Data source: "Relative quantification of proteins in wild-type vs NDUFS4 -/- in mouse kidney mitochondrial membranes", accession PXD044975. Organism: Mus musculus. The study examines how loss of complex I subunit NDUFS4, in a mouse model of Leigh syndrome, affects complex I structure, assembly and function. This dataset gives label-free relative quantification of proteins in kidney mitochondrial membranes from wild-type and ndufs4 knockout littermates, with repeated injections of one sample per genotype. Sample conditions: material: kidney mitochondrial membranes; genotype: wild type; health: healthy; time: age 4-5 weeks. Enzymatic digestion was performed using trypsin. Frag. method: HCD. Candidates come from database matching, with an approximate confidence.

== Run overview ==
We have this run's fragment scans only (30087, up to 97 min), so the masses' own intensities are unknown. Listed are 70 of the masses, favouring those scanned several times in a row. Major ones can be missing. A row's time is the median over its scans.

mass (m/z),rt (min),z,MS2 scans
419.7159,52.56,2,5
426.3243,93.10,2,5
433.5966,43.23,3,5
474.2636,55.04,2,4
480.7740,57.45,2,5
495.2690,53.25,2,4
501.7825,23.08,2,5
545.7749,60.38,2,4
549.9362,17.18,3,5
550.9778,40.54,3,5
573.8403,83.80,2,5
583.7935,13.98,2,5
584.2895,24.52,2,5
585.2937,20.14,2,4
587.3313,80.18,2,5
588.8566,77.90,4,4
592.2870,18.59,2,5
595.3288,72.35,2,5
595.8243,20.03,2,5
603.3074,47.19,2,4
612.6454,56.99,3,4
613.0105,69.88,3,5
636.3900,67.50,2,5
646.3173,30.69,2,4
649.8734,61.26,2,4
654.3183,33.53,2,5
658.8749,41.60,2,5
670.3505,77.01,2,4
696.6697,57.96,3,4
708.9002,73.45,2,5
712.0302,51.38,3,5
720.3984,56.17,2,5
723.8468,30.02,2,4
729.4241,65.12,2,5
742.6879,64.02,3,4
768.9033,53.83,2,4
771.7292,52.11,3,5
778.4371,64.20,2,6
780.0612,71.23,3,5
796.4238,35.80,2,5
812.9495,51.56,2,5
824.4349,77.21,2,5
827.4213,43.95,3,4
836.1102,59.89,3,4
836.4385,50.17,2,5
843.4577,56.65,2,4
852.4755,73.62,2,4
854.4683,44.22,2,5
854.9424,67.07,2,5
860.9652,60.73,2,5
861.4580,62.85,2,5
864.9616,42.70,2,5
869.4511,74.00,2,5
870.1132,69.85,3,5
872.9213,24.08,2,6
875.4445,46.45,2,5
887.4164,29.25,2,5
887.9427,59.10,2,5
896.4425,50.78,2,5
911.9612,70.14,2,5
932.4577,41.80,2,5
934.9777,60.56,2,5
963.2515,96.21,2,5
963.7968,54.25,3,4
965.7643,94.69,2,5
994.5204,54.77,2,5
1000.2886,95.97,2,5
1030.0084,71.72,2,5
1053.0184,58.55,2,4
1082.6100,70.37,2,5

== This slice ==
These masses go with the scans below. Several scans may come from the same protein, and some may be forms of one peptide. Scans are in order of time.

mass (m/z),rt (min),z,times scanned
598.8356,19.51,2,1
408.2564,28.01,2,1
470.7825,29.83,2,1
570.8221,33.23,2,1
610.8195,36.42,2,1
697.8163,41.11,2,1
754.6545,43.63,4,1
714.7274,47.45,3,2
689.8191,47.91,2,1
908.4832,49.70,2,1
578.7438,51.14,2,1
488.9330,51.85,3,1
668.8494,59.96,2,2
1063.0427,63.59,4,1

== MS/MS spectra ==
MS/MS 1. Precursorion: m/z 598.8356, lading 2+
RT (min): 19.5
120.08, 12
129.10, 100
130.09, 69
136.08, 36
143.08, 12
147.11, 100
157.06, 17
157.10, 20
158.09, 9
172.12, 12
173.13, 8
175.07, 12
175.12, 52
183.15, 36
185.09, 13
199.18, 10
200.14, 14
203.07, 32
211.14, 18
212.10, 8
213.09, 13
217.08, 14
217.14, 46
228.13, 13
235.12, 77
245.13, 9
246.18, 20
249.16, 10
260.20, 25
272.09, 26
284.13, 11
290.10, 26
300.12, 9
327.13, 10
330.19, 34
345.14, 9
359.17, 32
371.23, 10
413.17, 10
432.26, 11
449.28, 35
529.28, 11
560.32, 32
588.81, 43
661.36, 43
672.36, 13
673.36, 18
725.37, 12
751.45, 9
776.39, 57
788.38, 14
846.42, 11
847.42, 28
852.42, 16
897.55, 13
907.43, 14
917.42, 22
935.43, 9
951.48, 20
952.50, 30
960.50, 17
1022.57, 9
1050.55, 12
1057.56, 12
Sequences that fit:
#1 SPDPIRGEVVK | 98%
Protein: Acyl-coenzyme A synthetase ACSM3, mitochondrial (Acsm3, Q3UNX5) (or a close relative)
Peaks accounted for:
* 129.10 = y1-H2O
* 130.09 = y1-NH3
* 147.11 = y1
* 157.10 = a2
* 185.09 = b2
* 246.18 = y2
* 300.12 = b3
* 449.28 = y8^2+
* 852.42 = b8
* 897.55 = y8
* 951.48 = b9
* 1022.57 = a10
* 1050.55 = b10

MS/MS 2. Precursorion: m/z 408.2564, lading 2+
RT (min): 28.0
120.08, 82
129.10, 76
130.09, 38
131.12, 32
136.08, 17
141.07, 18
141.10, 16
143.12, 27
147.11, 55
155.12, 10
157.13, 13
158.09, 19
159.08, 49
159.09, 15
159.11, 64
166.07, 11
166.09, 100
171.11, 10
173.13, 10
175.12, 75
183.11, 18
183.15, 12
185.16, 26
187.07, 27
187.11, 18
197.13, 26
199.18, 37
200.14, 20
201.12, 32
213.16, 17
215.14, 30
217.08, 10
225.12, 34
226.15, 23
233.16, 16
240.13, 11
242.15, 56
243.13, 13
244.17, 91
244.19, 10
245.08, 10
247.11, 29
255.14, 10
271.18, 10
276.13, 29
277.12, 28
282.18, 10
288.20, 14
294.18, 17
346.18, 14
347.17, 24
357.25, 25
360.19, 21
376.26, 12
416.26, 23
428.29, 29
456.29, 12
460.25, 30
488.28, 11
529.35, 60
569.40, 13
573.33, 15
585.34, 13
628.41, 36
Sequences that fit:
#1 VM[Oxidation]VILPK | 98%
Protein: Acyl-coenzyme A synthetase ACSM3, mitochondrial (Acsm3, Q3UNX5)
Peaks accounted for:
* 129.10 = y1-H2O
* 130.09 = y1-NH3
* 147.11 = y1
* 183.11 = b2-CH4SO
* 226.15 = y2-H2O
* 244.17 = y2
* 247.11 = b2
* 282.18 = b3-CH4SO
* 346.18 = b3
* 357.25 = y3
* 376.26 = prec-CH4SO^2+
* 569.40 = y5

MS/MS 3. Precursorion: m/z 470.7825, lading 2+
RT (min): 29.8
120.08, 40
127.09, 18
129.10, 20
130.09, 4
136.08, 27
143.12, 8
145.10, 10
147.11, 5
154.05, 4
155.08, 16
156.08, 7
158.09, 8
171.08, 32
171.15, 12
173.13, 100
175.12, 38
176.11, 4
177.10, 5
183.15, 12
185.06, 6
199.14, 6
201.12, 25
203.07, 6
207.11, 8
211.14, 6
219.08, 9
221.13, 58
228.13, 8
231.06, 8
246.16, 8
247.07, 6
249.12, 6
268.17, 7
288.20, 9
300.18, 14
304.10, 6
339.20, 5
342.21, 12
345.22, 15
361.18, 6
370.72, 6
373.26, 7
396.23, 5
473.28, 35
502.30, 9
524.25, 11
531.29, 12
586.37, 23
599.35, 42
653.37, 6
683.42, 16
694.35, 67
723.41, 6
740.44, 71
Sequences that fit:
#1 SLGPLQVAR | 99%
Protein: Electron transfer flavoprotein subunit beta (Etfb, Q9DCW4)
Peaks accounted for:
* 158.09 = y1-NH3
* 173.13 = a2
* 175.12 = y1
* 201.12 = b2
* 246.16 = y2
* 268.17 = int(LGP)
* 339.20 = int(PLQ)
* 342.21 = y6^2+
* 345.22 = y3
* 370.72 = y7^2+
* 396.23 = int(GPLQ)
* 473.28 = y4
* 586.37 = y5
* 683.42 = y6
* 723.41 = y7-NH3
* 740.44 = y7

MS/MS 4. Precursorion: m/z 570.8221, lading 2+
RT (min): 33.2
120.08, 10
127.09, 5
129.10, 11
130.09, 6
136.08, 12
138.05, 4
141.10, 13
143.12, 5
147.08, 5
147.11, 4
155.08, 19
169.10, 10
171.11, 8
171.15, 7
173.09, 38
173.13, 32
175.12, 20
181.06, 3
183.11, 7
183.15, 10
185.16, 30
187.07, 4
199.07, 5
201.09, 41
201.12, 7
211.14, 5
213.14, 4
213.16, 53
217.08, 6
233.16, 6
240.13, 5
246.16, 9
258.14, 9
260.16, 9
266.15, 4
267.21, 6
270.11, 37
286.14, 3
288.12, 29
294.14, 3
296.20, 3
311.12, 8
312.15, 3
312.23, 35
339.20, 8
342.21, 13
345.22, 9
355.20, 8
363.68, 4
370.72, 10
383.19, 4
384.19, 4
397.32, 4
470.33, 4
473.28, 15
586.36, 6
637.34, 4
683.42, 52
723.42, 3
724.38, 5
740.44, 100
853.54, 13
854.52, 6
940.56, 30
Relative to scan 3, the neutral mass is about 200.08 Da heavier. Shared peaks include scan 3's y2, y3, y4, y5, y6, y6^2+, y7 and y7^2+.
Sequences that fit:
#1 AESLGPLQVAR | 99%
Protein: Electron transfer flavoprotein subunit beta (Etfb, Q9DCW4)
Peaks accounted for:
* 127.09 = int(GP-CO)
* 143.12 = int(LG-CO)
* 155.08 = int(GP)
* 171.11 = int(LG)
* 173.09 = a2
* 173.13 = int(SL-CO)
* 175.12 = y1
* 183.11 = int(SL-H2O)
* 183.15 = int(PL-CO)
* 199.07 = int(ES-H2O)
* 201.09 = b2
* 201.12 = int(SL)
* 211.14 = int(PL)
* 217.08 = int(ES)
* 240.13 = int(SLG-H2O)
* 246.16 = y2
* 258.14 = int(SLG)
* 270.11 = b3-H2O
* 288.12 = b3
* 339.20 = int(PLQ)
* 342.21 = y6^2+
* 345.22 = y3
* 355.20 = int(SLGP)
* 370.72 = y7^2+
* 383.19 = b4-H2O
* 473.28 = y4
* 586.36 = y5
* 683.42 = y6
* 723.42 = y7-NH3
* 740.44 = y7
* 940.56 = y9

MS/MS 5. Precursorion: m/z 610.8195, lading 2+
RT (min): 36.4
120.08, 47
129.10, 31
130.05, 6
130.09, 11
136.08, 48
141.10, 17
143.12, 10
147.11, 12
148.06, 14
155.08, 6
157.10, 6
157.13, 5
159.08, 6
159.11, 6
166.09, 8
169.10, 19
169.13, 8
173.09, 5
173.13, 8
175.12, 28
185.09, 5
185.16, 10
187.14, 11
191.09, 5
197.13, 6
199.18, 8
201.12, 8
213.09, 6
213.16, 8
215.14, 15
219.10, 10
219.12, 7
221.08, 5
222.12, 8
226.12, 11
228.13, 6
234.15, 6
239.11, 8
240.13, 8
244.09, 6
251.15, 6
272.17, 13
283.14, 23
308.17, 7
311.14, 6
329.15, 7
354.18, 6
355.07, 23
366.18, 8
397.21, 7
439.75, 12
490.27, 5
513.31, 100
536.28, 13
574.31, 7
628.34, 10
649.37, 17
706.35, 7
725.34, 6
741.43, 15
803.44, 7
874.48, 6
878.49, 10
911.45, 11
Sequences that fit:
#1 GIHVEIPGAQAE | 90%
Protein: Electron transfer flavoprotein subunit beta (Etfb, Q9DCW4)
Peaks accounted for:
* 130.05 = y1-H2O
* 143.12 = a2
* 148.06 = y1
* 219.10 = y2
* 308.17 = b3
* 329.15 = y3-H2O
* 536.28 = b5
* 649.37 = b6
* 803.44 = b8
* 874.48 = b9

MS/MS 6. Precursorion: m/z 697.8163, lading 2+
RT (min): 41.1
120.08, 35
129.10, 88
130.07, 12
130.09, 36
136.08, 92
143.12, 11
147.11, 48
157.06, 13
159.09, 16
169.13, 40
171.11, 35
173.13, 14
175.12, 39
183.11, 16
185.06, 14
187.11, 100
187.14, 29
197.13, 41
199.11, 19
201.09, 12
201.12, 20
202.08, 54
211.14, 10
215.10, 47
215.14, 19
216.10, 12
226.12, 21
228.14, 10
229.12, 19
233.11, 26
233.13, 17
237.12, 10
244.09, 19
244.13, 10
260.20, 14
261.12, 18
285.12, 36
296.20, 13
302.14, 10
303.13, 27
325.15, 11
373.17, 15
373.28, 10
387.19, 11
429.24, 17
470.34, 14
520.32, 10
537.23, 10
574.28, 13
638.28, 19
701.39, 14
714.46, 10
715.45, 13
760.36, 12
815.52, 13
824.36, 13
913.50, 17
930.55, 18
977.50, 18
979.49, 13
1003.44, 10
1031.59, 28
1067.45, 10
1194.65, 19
Sequences that fit:
#1 DVLDQWTNM[Oxidation]EK | 99%
Protein: Acyl-coenzyme A synthetase ACSM3, mitochondrial (Acsm3, Q3UNX5)
Peaks accounted for:
* 129.10 = y1-H2O
* 130.09 = y1-NH3
* 147.11 = y1
* 159.09 = imm(W)
* 187.11 = a2
* 215.10 = b2
* 537.23 = y4
* 574.28 = y5-CH4SO
* 638.28 = y5
* 760.36 = y6-CH4SO
* 824.36 = y6
* 1003.44 = y8-CH4SO
* 1067.45 = y8

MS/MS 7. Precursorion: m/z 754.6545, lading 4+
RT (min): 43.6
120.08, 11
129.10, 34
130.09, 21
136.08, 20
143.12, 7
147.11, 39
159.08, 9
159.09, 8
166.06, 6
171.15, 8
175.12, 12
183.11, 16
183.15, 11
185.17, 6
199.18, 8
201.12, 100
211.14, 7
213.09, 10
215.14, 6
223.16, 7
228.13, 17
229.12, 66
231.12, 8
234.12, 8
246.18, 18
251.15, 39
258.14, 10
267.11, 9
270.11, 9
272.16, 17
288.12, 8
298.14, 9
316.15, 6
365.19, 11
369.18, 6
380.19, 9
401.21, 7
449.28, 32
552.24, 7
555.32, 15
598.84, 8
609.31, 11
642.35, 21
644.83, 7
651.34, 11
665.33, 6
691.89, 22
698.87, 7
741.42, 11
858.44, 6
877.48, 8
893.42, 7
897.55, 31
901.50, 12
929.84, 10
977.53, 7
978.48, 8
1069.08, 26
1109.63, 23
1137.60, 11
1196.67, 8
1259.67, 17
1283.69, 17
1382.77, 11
Relative to scan 1, the neutral mass is about 1818.93 Da heavier. The peaks in common include scan 1's y1, y2, y8 and y8^2+.
Sequences that fit:
#1 VESALIEHPSIAESAVVSSPDPIRGEVVK | 90%
Protein: Acyl-coenzyme A synthetase ACSM3, mitochondrial (Acsm3, Q3UNX5)
Peaks accounted for:
* 129.10 = y1-H2O
* 130.09 = y1-NH3
* 147.11 = y1
* 159.08 = int(SA)
* 183.15 = int(PI-CO)
* 201.12 = a2
* 211.14 = int(PI)
* 213.09 = int(PD)
* 229.12 = b2
* 246.18 = y2
* 258.14 = int(SAV)
* 267.11 = int(EH)
* 270.11 = int(ESA-H2O)
* 272.16 = int(SAL)
* 288.12 = int(ESA)
* 298.14 = b3-H2O
* 316.15 = b3
* 369.18 = b4-H2O
* 380.19 = int(IEH)
* 401.21 = int(ESAL)
* 449.28 = y8^2+
* 555.32 = y10^2+
* 598.84 = y11^2+
* 642.35 = y12^2+
* 691.89 = y13^2+
* 741.42 = y14^2+
* 897.55 = y8
* 929.84 = y27^3+
* 1069.08 = y21^2+
* 1109.63 = y10
* 1137.60 = y22^2+
* 1196.67 = y11
* 1283.69 = y12
* 1382.77 = y13

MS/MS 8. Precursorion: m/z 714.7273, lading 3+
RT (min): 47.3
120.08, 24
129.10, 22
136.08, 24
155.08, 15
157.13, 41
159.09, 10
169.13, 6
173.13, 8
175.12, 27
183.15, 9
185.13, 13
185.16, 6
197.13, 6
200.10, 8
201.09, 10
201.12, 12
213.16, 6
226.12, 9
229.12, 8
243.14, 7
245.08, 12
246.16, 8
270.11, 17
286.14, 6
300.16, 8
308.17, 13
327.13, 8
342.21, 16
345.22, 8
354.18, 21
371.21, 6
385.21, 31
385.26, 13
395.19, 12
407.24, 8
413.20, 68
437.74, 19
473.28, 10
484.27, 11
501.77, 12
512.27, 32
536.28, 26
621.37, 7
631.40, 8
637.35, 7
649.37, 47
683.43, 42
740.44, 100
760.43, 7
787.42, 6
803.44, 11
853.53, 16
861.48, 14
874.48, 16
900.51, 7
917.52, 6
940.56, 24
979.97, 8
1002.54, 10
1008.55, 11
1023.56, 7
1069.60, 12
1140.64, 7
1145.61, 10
Relative to scan 5, the neutral mass is about 921.54 Da heavier. Recurring here: scan 5's b3, b5, b6, b8 and b9. Moved by the same mass: scan 5's y1 to 1069.60 (y10 here), y2 to 1140.64 (y11 here).
Sequences that fit:
#1 GIHVEIPGAQAESLGPLQVAR | 99%
Protein: Electron transfer flavoprotein subunit beta (Etfb, Q9DCW4)
Peaks accounted for:
* 155.08 = int(PG)
* 173.13 = int(SL-CO)
* 175.12 = y1
* 200.10 = int(AQ)
* 201.09 = int(AE)
* 201.12 = int(SL)
* 226.12 = int(PGA)
* 229.12 = int(VE)
* 246.16 = y2
* 308.17 = b3
* 342.21 = y6^2+
* 345.22 = y3
* 354.18 = int(PGAQ)
* 407.24 = b4
* 437.74 = b9^2+
* 473.28 = y4
* 501.77 = b10^2+
* 536.28 = b5
* 621.37 = a6
* 649.37 = b6
* 683.43 = y6
* 740.44 = y7
* 803.44 = b8
* 853.53 = y8
* 874.48 = b9
* 940.56 = y9
* 1002.54 = b10
* 1069.60 = y10
* 1140.64 = y11
Probably mixed in: ALDEYYDKHFTEFVPLR (3+, m/z 715.02): b2 185.13, b3 300.16, y3 385.26, y5 631.40, y6 760.43, y7 861.48, y8 1008.55, y9 1145.61

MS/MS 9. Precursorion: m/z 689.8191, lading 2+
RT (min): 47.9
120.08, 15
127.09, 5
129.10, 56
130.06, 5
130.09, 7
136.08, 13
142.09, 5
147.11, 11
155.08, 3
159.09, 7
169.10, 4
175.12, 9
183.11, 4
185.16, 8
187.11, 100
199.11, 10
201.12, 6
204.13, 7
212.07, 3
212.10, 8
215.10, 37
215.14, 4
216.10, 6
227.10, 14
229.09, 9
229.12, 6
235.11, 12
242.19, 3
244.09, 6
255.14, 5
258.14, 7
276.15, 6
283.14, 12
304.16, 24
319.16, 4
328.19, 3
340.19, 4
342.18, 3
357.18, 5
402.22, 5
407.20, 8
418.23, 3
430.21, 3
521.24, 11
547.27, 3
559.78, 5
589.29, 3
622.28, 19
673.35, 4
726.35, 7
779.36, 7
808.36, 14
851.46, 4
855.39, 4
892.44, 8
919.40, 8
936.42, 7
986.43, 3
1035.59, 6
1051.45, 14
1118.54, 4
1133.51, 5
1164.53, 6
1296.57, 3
Relative to scan 6, the neutral mass is about 15.99 Da lighter. The peaks in common include that scan's b2 and y1. Moved by the same mass: scan 6's y4 to 521.24, y5 to 622.28, y6 to 808.36, y8 to 1051.45.
Sequences that fit:
#1 DVLDQWTNMEK | 99%
Protein: Acyl-coenzyme A synthetase ACSM3, mitochondrial (Acsm3, Q3UNX5)
Peaks accounted for:
* 129.10 = y1-H2O
* 130.09 = y1-NH3
* 147.11 = y1
* 159.09 = imm(W)
* 187.11 = a2
* 201.12 = int(LD-CO)
* 215.10 = b2
* 216.10 = int(TN)
* 229.12 = int(LD)
* 244.09 = int(DQ)
* 258.14 = y2-H2O
* 276.15 = y2
* 328.19 = b3
* 357.18 = int(LDQ)
* 407.20 = y3
* 521.24 = y4
* 622.28 = y5
* 808.36 = y6
* 919.40 = y7-NH3
* 936.42 = y7
* 1051.45 = y8
* 1164.53 = y9

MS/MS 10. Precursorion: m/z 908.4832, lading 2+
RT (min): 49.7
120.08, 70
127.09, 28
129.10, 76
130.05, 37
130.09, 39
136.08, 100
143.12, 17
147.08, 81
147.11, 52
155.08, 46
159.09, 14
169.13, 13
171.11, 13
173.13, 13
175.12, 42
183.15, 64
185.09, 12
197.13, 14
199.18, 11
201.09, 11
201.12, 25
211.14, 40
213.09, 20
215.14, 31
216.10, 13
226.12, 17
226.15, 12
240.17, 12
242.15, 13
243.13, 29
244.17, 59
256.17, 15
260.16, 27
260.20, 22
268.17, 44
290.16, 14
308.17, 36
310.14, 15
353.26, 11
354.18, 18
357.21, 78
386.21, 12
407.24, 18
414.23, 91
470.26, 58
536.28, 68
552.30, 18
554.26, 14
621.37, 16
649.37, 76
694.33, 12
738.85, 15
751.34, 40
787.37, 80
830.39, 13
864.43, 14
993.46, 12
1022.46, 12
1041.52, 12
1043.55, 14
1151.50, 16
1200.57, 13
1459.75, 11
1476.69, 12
Against scan 8, this peptide measures about 326.21 Da lighter. Shared peaks include that scan's b3, b4, b5 and b6. Moved by the same mass: scan 8's y4 to 147.08 (y1 here), y6 to 357.21 (y3 here), y7 to 414.23 (y4 here).
Sequences that fit:
#1 GIHVEIPGAQAESLGPLQ | 99%
Protein: Electron transfer flavoprotein subunit beta (Etfb, Q9DCW4)
Peaks accounted for:
* 130.05 = y1-NH3
* 143.12 = a2
* 147.08 = y1
* 171.11 = b2
* 226.12 = int(PGA)
* 242.15 = y2-H2O
* 243.13 = y2-NH3
* 260.16 = y2
* 268.17 = int(IPG)
* 290.16 = b3-H2O
* 308.17 = b3
* 354.18 = int(PGAQ)
* 357.21 = y3
* 407.24 = b4
* 414.23 = y4
* 536.28 = b5
* 554.26 = int(PGAQAE)
* 621.37 = a6
* 649.37 = b6
* 1459.75 = b15

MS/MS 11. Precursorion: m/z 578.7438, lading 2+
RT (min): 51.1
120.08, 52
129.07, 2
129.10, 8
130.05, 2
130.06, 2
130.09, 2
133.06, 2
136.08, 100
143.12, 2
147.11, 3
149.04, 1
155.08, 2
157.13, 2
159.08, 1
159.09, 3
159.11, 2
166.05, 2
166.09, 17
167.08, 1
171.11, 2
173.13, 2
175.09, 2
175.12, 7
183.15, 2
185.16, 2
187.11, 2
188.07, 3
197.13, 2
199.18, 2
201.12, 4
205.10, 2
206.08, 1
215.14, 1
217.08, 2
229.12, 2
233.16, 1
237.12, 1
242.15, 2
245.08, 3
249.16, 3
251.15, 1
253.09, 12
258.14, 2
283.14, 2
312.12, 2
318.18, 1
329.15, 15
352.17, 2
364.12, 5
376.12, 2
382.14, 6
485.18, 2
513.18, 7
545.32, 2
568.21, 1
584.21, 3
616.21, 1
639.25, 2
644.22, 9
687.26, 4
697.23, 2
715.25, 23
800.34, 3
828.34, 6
Sequences that fit:
#1 HDEMMAIYF | 99%
Protein: Acyl-coenzyme A synthetase ACSM3, mitochondrial (Acsm3, Q3UNX5)
Peaks accounted for:
* 120.08 = imm(F)
* 136.08 = imm(Y)
* 166.09 = y1
* 217.08 = int(DE-CO)
* 245.08 = int(DE)
* 253.09 = b2
* 329.15 = y2
* 364.12 = b3-H2O
* 376.12 = int(DEM)
* 382.14 = b3
* 485.18 = a4
* 513.18 = b4
* 644.22 = b5
* 687.26 = a6
* 715.25 = b6
* 800.34 = a7
* 828.34 = b7

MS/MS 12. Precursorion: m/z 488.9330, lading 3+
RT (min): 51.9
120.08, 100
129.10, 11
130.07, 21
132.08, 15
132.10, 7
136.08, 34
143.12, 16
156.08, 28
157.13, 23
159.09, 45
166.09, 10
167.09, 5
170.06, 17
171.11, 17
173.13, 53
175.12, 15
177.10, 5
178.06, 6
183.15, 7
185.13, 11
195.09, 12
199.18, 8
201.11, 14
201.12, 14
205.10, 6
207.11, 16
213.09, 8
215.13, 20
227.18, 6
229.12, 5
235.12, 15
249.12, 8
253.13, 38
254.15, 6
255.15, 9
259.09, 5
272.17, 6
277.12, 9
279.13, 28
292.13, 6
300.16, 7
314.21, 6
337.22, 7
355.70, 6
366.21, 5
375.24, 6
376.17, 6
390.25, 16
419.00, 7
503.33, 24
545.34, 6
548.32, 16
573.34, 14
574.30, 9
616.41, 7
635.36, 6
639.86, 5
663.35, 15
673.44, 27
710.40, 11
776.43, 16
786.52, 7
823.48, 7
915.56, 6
Sequences that fit:
#1 WSFEELGLLSRK | 99%
Protein: Acyl-coenzyme A synthetase ACSM3, mitochondrial (Acsm3, Q3UNX5)
Peaks accounted for:
* 120.08 = imm(F)
* 129.10 = y1-H2O
* 159.09 = imm(W)
* 300.16 = int(ELG)
* 314.21 = int(LLS)
* 337.22 = y6^2+
* 390.25 = y3
* 503.33 = y4
* 616.41 = y5
* 639.86 = y11^2+
* 673.44 = y6
* 786.52 = y7
* 915.56 = y8

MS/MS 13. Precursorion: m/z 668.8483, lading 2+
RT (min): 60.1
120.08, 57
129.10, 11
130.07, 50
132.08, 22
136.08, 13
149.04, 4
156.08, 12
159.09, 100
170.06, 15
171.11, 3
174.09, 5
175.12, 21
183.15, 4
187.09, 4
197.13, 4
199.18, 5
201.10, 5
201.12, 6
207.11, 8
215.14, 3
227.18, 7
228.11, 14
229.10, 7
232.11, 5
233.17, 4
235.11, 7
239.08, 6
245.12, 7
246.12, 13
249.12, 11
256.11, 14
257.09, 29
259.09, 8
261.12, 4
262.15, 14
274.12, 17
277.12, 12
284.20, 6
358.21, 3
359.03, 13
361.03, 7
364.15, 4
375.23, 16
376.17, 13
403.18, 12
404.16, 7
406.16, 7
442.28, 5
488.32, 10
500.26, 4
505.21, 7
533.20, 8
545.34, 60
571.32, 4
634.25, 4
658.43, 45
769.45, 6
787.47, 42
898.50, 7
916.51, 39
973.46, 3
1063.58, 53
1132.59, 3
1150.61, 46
Relative to scan 12, this peptide measures about 128.10 Da lighter. Shifted by that mass: scan 12's y3 to 262.15 (y2 here), y4 to 375.23 (y3 here), y5 to 488.32 (y4 here), y6 to 545.34 (y5 here), y7 to 658.43 (y6 here).
Sequences that fit:
#1 WSFEELGLLSR | 99%
Protein: Acyl-coenzyme A synthetase ACSM3, mitochondrial (Acsm3, Q3UNX5)
Peaks accounted for:
* 120.08 = imm(F)
* 159.09 = imm(W)
* 171.11 = int(LG)
* 175.12 = y1
* 199.18 = int(LL-CO)
* 201.12 = int(LS)
* 207.11 = int(SF-CO)
* 227.18 = int(LL)
* 235.11 = int(SF)
* 245.12 = y2-NH3
* 246.12 = a2
* 249.12 = int(FE-CO)
* 256.11 = b2-H2O
* 259.09 = int(EE)
* 262.15 = y2
* 274.12 = b2
* 277.12 = int(FE)
* 284.20 = int(LGL)
* 358.21 = y3-NH3
* 364.15 = int(SFE)
* 375.23 = y3
* 403.18 = b3-H2O
* 406.16 = int(FEE)
* 488.32 = y4
* 545.34 = y5
* 658.43 = y6
* 769.45 = y7-H2O
* 787.47 = y7
* 898.50 = y8-H2O
* 916.51 = y8
* 1063.58 = y9
* 1132.59 = y10-H2O
* 1150.61 = y10

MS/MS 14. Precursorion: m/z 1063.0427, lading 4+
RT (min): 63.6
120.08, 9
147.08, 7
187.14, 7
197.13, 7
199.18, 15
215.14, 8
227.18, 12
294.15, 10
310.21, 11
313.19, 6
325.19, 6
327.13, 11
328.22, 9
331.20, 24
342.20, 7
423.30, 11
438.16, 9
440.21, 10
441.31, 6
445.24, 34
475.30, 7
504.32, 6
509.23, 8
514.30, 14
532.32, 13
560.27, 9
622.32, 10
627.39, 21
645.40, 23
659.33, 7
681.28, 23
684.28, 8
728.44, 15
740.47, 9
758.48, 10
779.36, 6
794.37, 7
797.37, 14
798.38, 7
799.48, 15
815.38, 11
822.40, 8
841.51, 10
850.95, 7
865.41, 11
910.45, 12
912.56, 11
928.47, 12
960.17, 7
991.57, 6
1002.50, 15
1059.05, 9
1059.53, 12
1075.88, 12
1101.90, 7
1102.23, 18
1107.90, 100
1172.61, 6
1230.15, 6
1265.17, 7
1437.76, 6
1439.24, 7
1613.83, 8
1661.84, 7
Sequences that fit:
#1 ILDEN[Deamidated]GATLPPGQEGDIALQVLPERPFGLFTHYVDNPSK | 85%
#2 something else | 15%
Protein: Acyl-coenzyme A synthetase ACSM3, mitochondrial (Acsm3, Q3UNX5)
Peaks accounted for:
* 120.08 = imm(F)
* 187.14 = int(TL-CO)
* 197.13 = int(TL-H2O)
* 199.18 = a2
* 215.14 = int(TL)
* 227.18 = b2
* 310.21 = int(VLP)
* 313.19 = y3-H2O
* 327.13 = int(DNP)
* 331.20 = y3
* 342.20 = b3
* 445.24 = y4
* 509.23 = int(PPGQE)
* 560.27 = y5
* 659.33 = y6
* 797.37 = b8-H2O
* 815.38 = b8
* 822.40 = y7
* 910.45 = b9-H2O
* 928.47 = b9
* 1002.50 = y17^2+
* 1059.05 = y18^2+
* 1107.90 = y30^3+
* 1172.61 = y20^2+

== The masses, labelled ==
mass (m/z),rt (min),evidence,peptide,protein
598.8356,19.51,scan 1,SPDPIRGEVVK,Acsm3 (or a close relative)
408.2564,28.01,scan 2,VM[Oxidation]VILPK,Acsm3
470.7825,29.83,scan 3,SLGPLQVAR,Etfb
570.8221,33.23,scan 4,AESLGPLQVAR,Etfb
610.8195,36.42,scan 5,GIHVEIPGAQAE,Etfb
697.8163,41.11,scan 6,DVLDQWTNM[Oxidation]EK,Acsm3
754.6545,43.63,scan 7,VESALIEHPSIAESAVVSSPDPIRGEVVK,Acsm3
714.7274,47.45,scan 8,GIHVEIPGAQAESLGPLQVAR,Etfb
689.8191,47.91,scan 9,DVLDQWTNMEK,Acsm3
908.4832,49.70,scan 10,GIHVEIPGAQAESLGPLQ,Etfb
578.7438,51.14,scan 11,HDEMMAIYF,Acsm3
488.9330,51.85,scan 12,WSFEELGLLSRK,Acsm3
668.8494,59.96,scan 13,WSFEELGLLSR,Acsm3
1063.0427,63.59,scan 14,ILDEN[Deamidated]GATLPPGQEGDIALQVLPERPFGLFTHYVDNPSK,Acsm3

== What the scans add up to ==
- Scans 1, 2, 6, 7, 9, 11, 12, 13 and 14: 8 peptides of Acyl-coenzyme A synthetase ACSM3, mitochondrial (Acsm3, Q3UNX5). These scans cover residues 57-67, 89-100, 117-123, 220-228, 403-441 and 487-515 of its 580 residues. 1 of the peptides could also come from a close relative.
- Scans 3, 4, 5, 8 and 10: 5 peptides of Electron transfer flavoprotein subunit beta (Etfb, Q9DCW4). These scans cover residues 86-106 of its 255 residues.